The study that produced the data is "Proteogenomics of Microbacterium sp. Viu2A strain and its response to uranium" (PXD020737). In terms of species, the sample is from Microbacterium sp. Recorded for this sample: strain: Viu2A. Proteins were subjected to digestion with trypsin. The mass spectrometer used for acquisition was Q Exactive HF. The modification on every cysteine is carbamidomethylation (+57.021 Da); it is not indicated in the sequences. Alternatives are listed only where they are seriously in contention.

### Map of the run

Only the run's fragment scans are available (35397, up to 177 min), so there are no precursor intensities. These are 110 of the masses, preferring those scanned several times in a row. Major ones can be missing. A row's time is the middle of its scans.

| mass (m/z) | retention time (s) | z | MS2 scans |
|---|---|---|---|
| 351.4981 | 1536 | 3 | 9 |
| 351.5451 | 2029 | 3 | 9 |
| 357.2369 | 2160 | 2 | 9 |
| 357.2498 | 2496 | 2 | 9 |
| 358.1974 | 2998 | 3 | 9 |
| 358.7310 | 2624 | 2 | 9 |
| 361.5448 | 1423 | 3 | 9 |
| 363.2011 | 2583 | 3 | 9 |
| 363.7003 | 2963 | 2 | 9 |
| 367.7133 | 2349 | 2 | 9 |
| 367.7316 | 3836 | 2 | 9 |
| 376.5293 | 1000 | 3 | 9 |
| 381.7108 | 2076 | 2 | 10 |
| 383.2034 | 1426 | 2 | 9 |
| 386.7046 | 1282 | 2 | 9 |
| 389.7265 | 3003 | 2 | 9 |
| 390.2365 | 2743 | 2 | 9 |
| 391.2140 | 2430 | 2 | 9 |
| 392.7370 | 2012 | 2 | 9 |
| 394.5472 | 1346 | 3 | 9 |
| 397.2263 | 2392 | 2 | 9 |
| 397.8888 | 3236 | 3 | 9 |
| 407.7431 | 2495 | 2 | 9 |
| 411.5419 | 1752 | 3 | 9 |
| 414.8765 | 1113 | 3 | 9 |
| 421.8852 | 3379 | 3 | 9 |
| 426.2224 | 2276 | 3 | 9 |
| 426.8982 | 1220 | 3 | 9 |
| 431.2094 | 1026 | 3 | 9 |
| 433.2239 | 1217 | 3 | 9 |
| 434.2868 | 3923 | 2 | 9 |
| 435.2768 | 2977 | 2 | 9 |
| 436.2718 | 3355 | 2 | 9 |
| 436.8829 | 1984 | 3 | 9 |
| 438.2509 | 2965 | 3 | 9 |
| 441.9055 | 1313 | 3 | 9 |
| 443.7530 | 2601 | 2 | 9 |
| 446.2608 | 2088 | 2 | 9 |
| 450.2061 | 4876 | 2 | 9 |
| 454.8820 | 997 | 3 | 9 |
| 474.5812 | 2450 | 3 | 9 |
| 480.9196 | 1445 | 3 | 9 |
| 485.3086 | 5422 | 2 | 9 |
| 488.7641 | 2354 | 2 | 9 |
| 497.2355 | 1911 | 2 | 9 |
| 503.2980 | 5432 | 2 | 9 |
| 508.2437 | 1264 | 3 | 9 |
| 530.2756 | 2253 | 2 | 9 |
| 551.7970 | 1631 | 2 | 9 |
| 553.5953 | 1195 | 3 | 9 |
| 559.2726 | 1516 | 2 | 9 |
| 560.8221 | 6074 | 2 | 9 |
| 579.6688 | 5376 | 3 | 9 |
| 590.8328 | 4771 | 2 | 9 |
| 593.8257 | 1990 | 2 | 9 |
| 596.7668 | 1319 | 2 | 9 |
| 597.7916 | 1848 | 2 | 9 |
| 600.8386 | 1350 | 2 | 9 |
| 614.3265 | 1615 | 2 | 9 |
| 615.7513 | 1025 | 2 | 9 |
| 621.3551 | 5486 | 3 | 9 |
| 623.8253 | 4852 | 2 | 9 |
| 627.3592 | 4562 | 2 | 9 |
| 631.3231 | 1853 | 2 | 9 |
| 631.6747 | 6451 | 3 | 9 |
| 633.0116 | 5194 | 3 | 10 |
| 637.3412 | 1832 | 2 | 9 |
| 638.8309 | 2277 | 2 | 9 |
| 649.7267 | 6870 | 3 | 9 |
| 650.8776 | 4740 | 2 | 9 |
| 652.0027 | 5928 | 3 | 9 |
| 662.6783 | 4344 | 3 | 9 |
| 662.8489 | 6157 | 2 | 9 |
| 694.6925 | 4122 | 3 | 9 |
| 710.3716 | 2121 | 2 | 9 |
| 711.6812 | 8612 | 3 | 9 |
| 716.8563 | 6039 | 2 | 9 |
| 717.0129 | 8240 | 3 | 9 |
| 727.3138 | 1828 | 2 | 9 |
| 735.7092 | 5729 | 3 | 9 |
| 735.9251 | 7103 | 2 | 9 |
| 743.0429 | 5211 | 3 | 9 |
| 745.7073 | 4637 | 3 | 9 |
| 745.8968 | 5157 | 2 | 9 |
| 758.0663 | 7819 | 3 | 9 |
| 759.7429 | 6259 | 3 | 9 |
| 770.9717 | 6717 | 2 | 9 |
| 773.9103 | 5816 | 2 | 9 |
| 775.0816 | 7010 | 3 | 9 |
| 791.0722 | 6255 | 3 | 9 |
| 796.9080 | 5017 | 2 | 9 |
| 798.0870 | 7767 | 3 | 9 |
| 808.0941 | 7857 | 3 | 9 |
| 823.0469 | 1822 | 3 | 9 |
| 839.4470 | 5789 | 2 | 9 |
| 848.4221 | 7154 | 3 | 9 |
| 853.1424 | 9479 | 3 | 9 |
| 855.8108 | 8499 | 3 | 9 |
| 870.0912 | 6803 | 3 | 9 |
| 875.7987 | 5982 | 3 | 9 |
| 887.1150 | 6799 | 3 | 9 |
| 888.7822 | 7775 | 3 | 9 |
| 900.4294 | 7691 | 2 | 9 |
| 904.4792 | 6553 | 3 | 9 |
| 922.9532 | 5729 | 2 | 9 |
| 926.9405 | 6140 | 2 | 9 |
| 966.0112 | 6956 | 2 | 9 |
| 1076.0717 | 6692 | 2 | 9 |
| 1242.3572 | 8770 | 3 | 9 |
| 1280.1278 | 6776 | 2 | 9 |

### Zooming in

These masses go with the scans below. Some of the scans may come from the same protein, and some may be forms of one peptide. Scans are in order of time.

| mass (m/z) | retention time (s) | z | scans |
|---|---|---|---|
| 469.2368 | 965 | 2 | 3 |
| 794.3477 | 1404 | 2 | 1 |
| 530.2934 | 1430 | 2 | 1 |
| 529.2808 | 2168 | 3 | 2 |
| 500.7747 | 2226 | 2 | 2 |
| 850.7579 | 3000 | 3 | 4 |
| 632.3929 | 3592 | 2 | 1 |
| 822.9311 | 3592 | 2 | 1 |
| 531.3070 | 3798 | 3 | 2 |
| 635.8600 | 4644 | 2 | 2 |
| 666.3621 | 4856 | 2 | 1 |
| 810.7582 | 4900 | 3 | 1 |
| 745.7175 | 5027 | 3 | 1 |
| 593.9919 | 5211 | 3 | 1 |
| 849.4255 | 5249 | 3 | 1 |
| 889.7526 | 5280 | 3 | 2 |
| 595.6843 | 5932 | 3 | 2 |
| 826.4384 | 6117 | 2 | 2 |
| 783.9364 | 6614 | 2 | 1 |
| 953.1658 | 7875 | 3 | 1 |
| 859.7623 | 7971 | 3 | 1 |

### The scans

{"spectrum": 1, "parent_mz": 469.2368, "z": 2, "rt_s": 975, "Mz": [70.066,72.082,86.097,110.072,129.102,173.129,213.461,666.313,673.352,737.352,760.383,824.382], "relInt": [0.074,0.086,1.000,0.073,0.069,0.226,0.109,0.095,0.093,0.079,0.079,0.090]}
Assigned peaks: y6 at 666.313 | y7 +A at 737.352 | y8 +S at 824.382 | y1-H2O at 129.102 | y7-CH4SO at 673.352 | y8-CH4SO at 760.383 | a2 at 173.129 | immonium L/I at 86.097
First choice: LSAM[Oxidation]TAAEK
Match confidence: probable

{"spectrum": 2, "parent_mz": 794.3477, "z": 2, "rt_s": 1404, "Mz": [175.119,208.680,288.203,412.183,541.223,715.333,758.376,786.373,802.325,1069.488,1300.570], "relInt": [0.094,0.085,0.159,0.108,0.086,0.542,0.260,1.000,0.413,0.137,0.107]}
Assigned peaks: y7 at 802.325 | b7 at 715.333 | b8 +A at 786.373 | b11 +PGE at 1069.488 | a8 at 758.376 | int(PGEQ) at 412.183 | int(PGEQE) at 541.223
First choice: RDSGVAEAPGEQENE
Match confidence: possible

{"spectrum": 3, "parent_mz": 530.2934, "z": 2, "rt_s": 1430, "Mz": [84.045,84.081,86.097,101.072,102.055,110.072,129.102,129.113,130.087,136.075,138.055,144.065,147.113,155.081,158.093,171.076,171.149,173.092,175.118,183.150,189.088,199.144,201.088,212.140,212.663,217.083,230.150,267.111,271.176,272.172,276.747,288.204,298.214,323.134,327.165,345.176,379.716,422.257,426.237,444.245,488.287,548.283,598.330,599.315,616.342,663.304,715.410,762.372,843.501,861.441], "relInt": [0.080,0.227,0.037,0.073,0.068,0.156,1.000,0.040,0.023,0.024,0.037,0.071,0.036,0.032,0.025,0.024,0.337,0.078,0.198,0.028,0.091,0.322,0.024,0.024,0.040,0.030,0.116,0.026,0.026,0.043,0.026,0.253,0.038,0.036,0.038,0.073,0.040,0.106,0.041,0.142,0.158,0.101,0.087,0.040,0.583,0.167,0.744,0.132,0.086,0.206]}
Assigned peaks: y1 +R at 175.118 | y5 at 548.283 | y6 +D at 663.304 | y7 +V at 762.372 | y8 +V at 861.441 | b2 +VV at 199.144 | b3 +V at 298.214 | y1-NH3 at 158.093 | a2 at 171.149 | immonium Q-NH3 at 84.045 | immonium Q at 101.072 | immonium R at 129.113
First choice: VVVVDQGSTR
Match confidence: confident

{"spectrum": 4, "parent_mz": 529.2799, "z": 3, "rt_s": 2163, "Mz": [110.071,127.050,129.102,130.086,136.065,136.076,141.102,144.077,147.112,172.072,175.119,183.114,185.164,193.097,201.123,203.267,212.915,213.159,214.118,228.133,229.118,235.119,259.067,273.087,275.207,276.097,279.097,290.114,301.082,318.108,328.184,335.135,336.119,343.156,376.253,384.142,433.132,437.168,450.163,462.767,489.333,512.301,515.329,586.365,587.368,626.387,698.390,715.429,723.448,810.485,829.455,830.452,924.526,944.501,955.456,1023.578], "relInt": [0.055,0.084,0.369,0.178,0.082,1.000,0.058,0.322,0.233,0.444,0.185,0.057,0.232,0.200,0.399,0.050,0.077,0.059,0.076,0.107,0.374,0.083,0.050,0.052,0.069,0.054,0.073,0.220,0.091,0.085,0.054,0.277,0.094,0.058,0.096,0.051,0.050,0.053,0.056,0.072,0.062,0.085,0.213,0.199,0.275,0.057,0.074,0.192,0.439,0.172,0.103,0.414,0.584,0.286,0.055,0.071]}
Assigned peaks: y1 +K at 147.112 | y2 +K at 275.207 | y3 +T at 376.253 | y4 +I at 489.333 | y5 +H at 626.387 | y6 +P at 723.448 | y7 +S at 810.485 | y8 +N at 924.526 | y8^2+ at 462.767 | y9 +V at 1023.578 | y9^2+ at 512.301 | b2 +NG at 172.072 | b3 +Y at 335.135 | b4 +D at 450.163 | y1-H2O at 129.102 | y1-NH3 at 130.086 | b3-NH3 at 318.108 | b4-NH3 at 433.132 | a2 at 144.077 | int(LV-CO) at 185.164 | int(DL-CO) at 201.123 | int(LV) at 213.159 | int(VN) at 214.118 | int(DL) at 229.118 | int(PH) at 235.119 | int(YD) at 279.097 | int(DLV) at 328.184 | int(GYD) at 336.119 | immonium H at 110.071 | immonium Y at 136.076
First choice: NGYDLVNSPHITKK
Match confidence: probable

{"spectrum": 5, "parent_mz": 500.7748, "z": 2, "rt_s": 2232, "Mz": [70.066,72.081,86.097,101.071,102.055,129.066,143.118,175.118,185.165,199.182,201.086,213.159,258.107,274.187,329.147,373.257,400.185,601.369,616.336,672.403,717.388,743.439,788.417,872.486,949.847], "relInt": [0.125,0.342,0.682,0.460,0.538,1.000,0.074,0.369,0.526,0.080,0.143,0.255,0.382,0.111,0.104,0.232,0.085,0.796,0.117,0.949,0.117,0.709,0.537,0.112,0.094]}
Assigned peaks: y1 +R at 175.118 | y2 +V at 274.187 | y3 +V at 373.257 | y5 +VE at 601.369 | y6 +A at 672.403 | y7 +A at 743.439 | y8 +E at 872.486 | b2 +GA at 129.066 | b3 +E at 258.107 | b4 +A at 329.147 | b5 +A at 400.185 | a2 at 101.071 | int(AE) at 201.086 | immonium V at 72.081 | immonium E at 102.055
First choice: GAEAAVEVVR
Match confidence: confident

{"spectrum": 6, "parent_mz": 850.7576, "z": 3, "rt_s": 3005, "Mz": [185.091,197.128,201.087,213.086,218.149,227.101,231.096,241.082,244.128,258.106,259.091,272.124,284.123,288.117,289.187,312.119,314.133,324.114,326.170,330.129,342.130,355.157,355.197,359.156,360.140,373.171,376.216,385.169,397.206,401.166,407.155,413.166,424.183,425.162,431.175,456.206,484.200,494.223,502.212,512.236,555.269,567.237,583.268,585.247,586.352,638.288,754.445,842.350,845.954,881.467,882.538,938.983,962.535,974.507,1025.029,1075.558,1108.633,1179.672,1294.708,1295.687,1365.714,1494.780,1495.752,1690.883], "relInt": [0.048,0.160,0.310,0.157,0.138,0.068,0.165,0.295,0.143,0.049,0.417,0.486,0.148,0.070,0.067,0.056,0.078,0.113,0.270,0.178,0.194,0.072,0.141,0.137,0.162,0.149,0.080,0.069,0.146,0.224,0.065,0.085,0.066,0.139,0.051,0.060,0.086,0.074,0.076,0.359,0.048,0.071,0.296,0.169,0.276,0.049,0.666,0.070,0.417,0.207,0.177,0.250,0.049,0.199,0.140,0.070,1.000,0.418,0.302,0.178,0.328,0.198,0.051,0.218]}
Assigned peaks: y2 +AK at 218.149 | y3 +A at 289.187 | y4 +S at 376.216 | y6 +PL at 586.352 | y8 +PA at 754.445 | y9 +K at 882.538 | y11 +PE at 1108.633 | y12 +A at 1179.672 | y13 +D at 1294.708 | y14 +A at 1365.714 | y15 +E at 1494.780 | y17 +PV at 1690.883 | y17^2+ at 845.954 | y18^2+ +A at 881.467 | y19^2+ +D at 938.983 | y20^2+ +A at 974.507 | y21^2+ +T at 1025.029 | y22^2+ +T at 1075.558 | b3 +AAE at 272.124 | b4 +E at 401.166 | b5 +T at 502.212 | b5-H2O at 484.200 | b6-H2O at 585.247 | b9-H2O at 842.350 | a3 at 244.128 | a4 at 373.171 | int(PV) at 197.128 | int(AE) at 201.087 | int(ET-H2O) at 213.086 | int(PE) at 227.101 | int(ET) at 231.096 | int(EE-H2O) at 241.082 | int(ADA) at 258.106 | int(EE) at 259.091 | int(DAP) at 284.123 | int(TAD) at 288.117 | int(AEE-H2O) at 312.119 | int(PVE) at 326.170 | int(AEE) at 330.129 | int(EET-H2O) at 342.130 | int(PEK) at 355.197 | int(TADA) at 359.156 | int(EET) at 360.140 | int(APVE) at 397.206 | int(DAPE) at 413.166 | int(AEET) at 431.175 | int(PVEAD) at 512.236 | int(PVEADA) at 583.268
First choice: AAEETTADAPVEADAPEKPAPLSAAK
Match confidence: confident

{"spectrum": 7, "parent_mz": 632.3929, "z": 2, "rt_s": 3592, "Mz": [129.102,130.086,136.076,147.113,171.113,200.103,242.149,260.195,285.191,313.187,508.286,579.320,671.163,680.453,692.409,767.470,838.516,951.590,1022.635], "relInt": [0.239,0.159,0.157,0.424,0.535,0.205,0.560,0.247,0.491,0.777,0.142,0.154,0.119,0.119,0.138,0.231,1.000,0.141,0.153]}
Assigned peaks: y1 +K at 147.113 | y2 +L at 260.195 | y6 at 680.453 | y7 +S at 767.470 | y8 +A at 838.516 | y9 +I at 951.590 | y10 +A at 1022.635 | b2 +IG at 171.113 | b3 +A at 242.149 | b4 +A at 313.187 | y1-H2O at 129.102 | y1-NH3 at 130.086 | a4 at 285.191 | int(GAA) at 200.103
First choice: IGAAIASHALVLK
Match confidence: confident

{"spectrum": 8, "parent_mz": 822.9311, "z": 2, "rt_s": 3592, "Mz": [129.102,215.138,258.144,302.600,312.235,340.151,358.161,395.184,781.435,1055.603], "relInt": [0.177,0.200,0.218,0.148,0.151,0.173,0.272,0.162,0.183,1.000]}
Assigned peaks: y9 at 1055.603 | b3 +ELD at 358.161 | y1-H2O at 129.102 | y2-NH3 at 258.144 | b3-H2O at 340.151 | a2 at 215.138
First choice: ELDMTPEKVVEVQK
Match confidence: possible

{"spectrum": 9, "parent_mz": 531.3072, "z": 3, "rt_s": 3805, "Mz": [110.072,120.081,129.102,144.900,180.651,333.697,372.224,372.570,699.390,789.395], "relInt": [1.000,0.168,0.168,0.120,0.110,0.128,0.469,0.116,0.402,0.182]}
Assigned peaks: y4 at 372.224 | b6 at 699.390 | y1-H2O at 129.102 | immonium H at 110.072 | immonium F at 120.081
First choice: RQFGPLHLGTLPAGK
Match confidence: possible

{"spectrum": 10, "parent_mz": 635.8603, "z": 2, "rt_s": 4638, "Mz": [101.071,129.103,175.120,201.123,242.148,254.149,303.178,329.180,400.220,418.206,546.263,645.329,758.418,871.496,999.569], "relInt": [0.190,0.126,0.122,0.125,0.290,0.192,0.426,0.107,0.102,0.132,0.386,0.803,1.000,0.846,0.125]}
Assigned peaks: y1 +R at 175.120 | y3 +AG at 303.178 | y4 +D at 418.206 | y5 +Q at 546.263 | y6 +V at 645.329 | y7 +L at 758.418 | y8 +L at 871.496 | y9 +Q at 999.569 | b4 at 400.220 | b3-H2O at 254.149 | int(SL) at 201.123 | int(LQ) at 242.148 | int(SLQ) at 329.180 | immonium Q at 101.071
First choice: ASLQLLVQDAGR
Match confidence: confident

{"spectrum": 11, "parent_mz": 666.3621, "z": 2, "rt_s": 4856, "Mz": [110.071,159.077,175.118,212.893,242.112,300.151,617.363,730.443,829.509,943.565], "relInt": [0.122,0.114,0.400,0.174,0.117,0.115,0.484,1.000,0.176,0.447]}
Assigned peaks: y1 +R at 175.118 | y5 at 617.363 | y6 +I at 730.443 | y7 +V at 829.509 | y8 +N at 943.565 | b2 +TG at 159.077 | b3-H2O at 242.112
First choice: TGTENVITLIDR
Match confidence: confident

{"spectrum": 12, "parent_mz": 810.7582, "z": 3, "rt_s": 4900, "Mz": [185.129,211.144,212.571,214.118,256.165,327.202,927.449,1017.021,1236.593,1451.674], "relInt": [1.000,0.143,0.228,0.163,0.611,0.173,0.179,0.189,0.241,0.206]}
Assigned peaks: y8 at 927.449 | y11 +TAH at 1236.593 | y19^2+ at 1017.021 | b2 +AL at 185.129 | b3 +A at 256.165 | b4 +A at 327.202 | int(AAA) at 214.118
First choice: ALAAAGVDVLVVDTAHGHQEGMLR
Match confidence: probable

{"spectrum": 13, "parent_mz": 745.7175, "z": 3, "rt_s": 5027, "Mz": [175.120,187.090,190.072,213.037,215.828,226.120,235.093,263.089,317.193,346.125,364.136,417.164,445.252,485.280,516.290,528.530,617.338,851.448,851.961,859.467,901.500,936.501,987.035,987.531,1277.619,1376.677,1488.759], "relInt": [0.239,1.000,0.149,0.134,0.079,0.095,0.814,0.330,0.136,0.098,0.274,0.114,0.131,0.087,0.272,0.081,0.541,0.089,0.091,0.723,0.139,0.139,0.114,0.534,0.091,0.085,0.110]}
Assigned peaks: y1 +R at 175.120 | y3 +AA at 317.193 | y4 +Q at 445.252 | y5 +A at 516.290 | y6 +T at 617.338 | y8 +LE at 859.467 | y16^2+ at 851.448 | y18^2+ +AV at 936.501 | y19^2+ +T at 987.035 | b2 +MM at 263.089 | b3 +T at 364.136 | b12 at 1277.619 | b13 +V at 1376.677 | b3-H2O at 346.125 | b4-H2O at 417.164 | a2 at 235.093 | int(PQ) at 226.120
First choice: MMTAVGRPQFSAVLETAQAAR
Match confidence: confident

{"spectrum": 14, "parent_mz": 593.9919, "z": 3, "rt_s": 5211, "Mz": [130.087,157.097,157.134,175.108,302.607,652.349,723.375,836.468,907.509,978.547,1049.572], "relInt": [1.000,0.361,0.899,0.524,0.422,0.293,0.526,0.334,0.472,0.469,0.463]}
Assigned peaks: y5 at 652.349 | y6 +A at 723.375 | y7 +L at 836.468 | y8 +A at 907.509 | y9 +A at 978.547 | y10 +A at 1049.572 | y1-NH3 at 130.087 | a2 at 175.108
First choice: TTTSINLAAALAEYGRK
Match confidence: probable

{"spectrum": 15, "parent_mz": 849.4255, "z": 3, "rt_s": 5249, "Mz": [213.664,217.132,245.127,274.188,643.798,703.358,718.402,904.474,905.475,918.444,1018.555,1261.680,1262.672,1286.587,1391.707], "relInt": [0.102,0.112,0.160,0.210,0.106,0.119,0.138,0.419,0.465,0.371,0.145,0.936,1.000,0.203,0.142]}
Assigned peaks: y2 +VR at 274.188 | y8 at 904.474 | y11 +PFL at 1261.680 | b6 at 703.358 | b9 +GAS at 918.444 | int(PF-CO) at 217.132 | int(PF) at 245.127 | y8 13C at 905.475 | y11 13C at 1262.672
First choice: NGFRLDGASHTEPFLGETLTEVR
Match confidence: probable

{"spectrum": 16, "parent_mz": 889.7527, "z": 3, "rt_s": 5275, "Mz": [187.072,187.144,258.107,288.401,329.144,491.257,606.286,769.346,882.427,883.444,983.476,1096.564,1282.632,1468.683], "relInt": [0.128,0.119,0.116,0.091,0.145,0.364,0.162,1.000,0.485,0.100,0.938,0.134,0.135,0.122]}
Assigned peaks: y4 at 491.257 | y5 +D at 606.286 | y6 +Y at 769.346 | y7 +I at 882.427 | y8 +T at 983.476 | y9 +L at 1096.564 | y11 +GE at 1282.632 | y13 +GE at 1468.683 | int(EG) at 187.072 | int(QE) at 258.107 | int(AQE) at 329.144
First choice: GAQEAAEGASVEVGEGELTIYDNTTR
Match confidence: probable

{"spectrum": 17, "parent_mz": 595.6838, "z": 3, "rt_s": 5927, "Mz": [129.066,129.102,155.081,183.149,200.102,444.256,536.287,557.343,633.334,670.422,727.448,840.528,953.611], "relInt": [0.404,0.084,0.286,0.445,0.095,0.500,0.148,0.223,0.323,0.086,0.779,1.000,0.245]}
Assigned peaks: y4 at 444.256 | y5 +L at 557.343 | y6 +I at 670.422 | y7 +G at 727.448 | y8 +L at 840.528 | y9 +I at 953.611 | b2 +GA at 129.066 | b3 +A at 200.102 | int(PIGVEH) at 633.334
First choice: GAAPIGVEHILGILPATR
Match confidence: probable

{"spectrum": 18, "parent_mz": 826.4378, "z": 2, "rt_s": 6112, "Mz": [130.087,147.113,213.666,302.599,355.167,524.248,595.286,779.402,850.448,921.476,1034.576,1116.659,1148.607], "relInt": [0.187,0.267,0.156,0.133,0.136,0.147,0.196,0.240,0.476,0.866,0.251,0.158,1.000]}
Against scan 14, this peptide measures about 128.09 Da lighter. Shifted by that mass: that scan's y5 to 524.248 (y4 here), y6 to 595.286 (y5 here), y8 to 779.402 (y7 here), y9 to 850.448 (y8 here), y10 to 921.476 (y9 here).
Assigned peaks: y4 at 524.248 | y5 +A at 595.286 | y7 +AL at 779.402 | y8 +A at 850.448 | y9 +A at 921.476 | y10 +L at 1034.576 | y11 +N at 1148.607
First choice: TTTSINLAAALAEYGR
Match confidence: probable

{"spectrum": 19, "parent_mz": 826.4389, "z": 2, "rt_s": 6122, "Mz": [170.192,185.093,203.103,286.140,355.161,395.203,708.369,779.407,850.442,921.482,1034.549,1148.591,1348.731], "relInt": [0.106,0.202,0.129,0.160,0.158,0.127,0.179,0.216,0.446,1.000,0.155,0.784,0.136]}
The same precursor as scan 18 and at about the same time. Recurring here: scan 18's y7, y8, y9 and y11.
Assigned peaks: y3 +YGR at 395.203 | y6 +LAE at 708.369 | y7 +A at 779.407 | y8 +A at 850.442 | y9 +A at 921.482 | y10 +L at 1034.549 | y11 +N at 1148.591 | y13 +SI at 1348.731 | b2 +TT at 203.103 | b2-H2O at 185.093 | b3-H2O at 286.140
First choice: TTTSINLAAALAEYGR
Match confidence: confident

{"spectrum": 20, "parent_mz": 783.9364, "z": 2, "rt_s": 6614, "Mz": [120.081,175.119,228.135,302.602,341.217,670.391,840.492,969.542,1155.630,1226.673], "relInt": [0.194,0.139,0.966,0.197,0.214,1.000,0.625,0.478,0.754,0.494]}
Assigned peaks: y1 +R at 175.119 | y6 at 670.391 | y8 +GI at 840.492 | y9 +E at 969.542 | y10 +W at 1155.630 | y11 +A at 1226.673 | b2 +LN at 228.135 | b3 +L at 341.217
First choice: LNLAWEGIPGIVER
Match confidence: confident

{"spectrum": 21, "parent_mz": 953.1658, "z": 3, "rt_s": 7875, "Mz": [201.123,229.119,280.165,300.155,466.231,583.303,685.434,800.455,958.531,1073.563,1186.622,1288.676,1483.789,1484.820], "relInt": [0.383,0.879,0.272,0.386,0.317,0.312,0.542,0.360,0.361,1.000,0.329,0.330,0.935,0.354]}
Assigned peaks: y6 at 685.434 | y7 +D at 800.455 | y9 +SA at 958.531 | y10 +D at 1073.563 | y11 +I at 1186.622 | y14 +PVT at 1483.789 | b2 +DL at 229.119 | b3 +A at 300.155 | b6-H2O at 583.303 | a2 at 201.123
First choice: DLATTVTDTDVIEPVTIDSADGLNILR
Match confidence: probable

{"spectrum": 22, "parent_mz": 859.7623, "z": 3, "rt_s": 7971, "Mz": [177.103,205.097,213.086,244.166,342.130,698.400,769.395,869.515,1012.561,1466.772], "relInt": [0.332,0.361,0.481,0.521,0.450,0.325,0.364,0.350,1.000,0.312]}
Assigned peaks: y2 +PK at 244.166 | y6 at 698.400 | y10 at 1012.561 | y14 at 1466.772 | int(PD) at 213.086 | int(PDE) at 342.130
First choice: LGAEMDLFSFPDEIGSGLAVFHPK
Match confidence: possible

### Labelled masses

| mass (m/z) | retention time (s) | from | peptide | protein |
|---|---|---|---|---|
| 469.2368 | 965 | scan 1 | LSAM[Oxidation]TAAEK | RNA polymerase sigma factor (A0ACD4BAZ8) |
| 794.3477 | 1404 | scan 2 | RDSGVAEAPGEQENE (uncertain) | Pseudouridine synthase (A0AAD3X8E8), if the peptide is right |
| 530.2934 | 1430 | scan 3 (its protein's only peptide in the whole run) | VVVVDQGSTR | Glycosyltransferase (A0AAJ5SK02) (rests on one peptide) |
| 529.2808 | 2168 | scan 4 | NGYDLVNSPHITKK | thrS |
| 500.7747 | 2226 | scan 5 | GAEAAVEVVR | 5-oxoprolinase/urea amidolyase family protein (A0AAD3ZY50) |
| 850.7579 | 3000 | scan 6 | AAEETTADAPVEADAPEKPAPLSAAK | RNA polymerase sigma factor (A0ACD4BAZ8) |
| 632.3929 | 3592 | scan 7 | IGAAIASHALVLK | thrS |
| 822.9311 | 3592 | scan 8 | ELDMTPEKVVEVQK (uncertain) | RNA polymerase sigma factor (A0ACD4BAZ8), if the peptide is right |
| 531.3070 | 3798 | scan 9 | RQFGPLHLGTLPAGK (uncertain) | Pseudouridine synthase (A0AAD3X8E8), if the peptide is right |
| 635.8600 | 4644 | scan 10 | ASLQLLVQDAGR | 5-oxoprolinase/urea amidolyase family protein (A0AAD3ZY50) |
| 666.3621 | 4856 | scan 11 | TGTENVITLIDR | UDP-N-acetylglucosamine--N-acetylmuramyl-(Pentapeptide) pyrophosphoryl-undecaprenol N-acetylglucosamine transferase (A0ACD4BA64) |
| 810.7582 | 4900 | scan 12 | ALAAAGVDVLVVDTAHGHQEGMLR | guaB1 |
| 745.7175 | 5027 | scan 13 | MMTAVGRPQFSAVLETAQAAR | guaB1 |
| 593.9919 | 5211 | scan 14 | TTTSINLAAALAEYGRK | Chromosome partitioning ATPase (A0A4Y4B9E9) |
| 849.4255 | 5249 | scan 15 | NGFRLDGASHTEPFLGETLTEVR | GNAT family N-acetyltransferase (A0AAD3ZYN5) |
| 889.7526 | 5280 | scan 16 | GAQEAAEGASVEVGEGELTIYDNTTR | thrS |
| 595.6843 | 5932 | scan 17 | GAAPIGVEHILGILPATR | guaB1 |
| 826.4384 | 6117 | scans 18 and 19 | TTTSINLAAALAEYGR | Chromosome partitioning ATPase (A0A4Y4B9E9) |
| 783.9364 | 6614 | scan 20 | LNLAWEGIPGIVER | a variant or close relative of 5-oxoprolinase/urea amidolyase family protein (A0AAD3ZY50) |
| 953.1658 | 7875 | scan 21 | DLATTVTDTDVIEPVTIDSADGLNILR | thrS |
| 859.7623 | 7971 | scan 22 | LGAEMDLFSFPDEIGSGLAVFHPK (uncertain) | thrS, if the peptide is right |

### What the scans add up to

- Scans 1 and 6: 2 peptides of RNA polymerase sigma factor (NMQ05_08380, A0ACD4BAZ8, Microbacterium maritypicum). These scans cover residues 14-39 and 149-157 of its 412 residues. Scan 8 may belong here too.
- Scans 4, 7, 16 and 21: 4 peptides of Threonine--tRNA ligase (thrS, A0AAD3X8C7, Microbacterium maritypicum). These scans cover residues 30-56, 146-171, 289-302 and 645-657 of its 662 residues. Scan 22 may belong here too.
- Scans 5, 10 and 20: 3 peptides of 5-oxoprolinase/urea amidolyase family protein (F6W70_11615, A0AAD3ZY50, Microbacterium maritypicum) or of its close relatives.
- Scans 12, 13 and 17: 3 peptides of GMP reductase (guaB1, A0AAD3ZZP7, Microbacterium maritypicum). These scans cover residues 127-144, 239-262 and 312-332 of its 484 residues.
- Scans 14, 18 and 19: 2 peptides of Chromosome partitioning ATPase (MLI01_30810, A0A4Y4B9E9, Microbacterium maritypicum). These scans cover residues 57-73 of its 296 residues.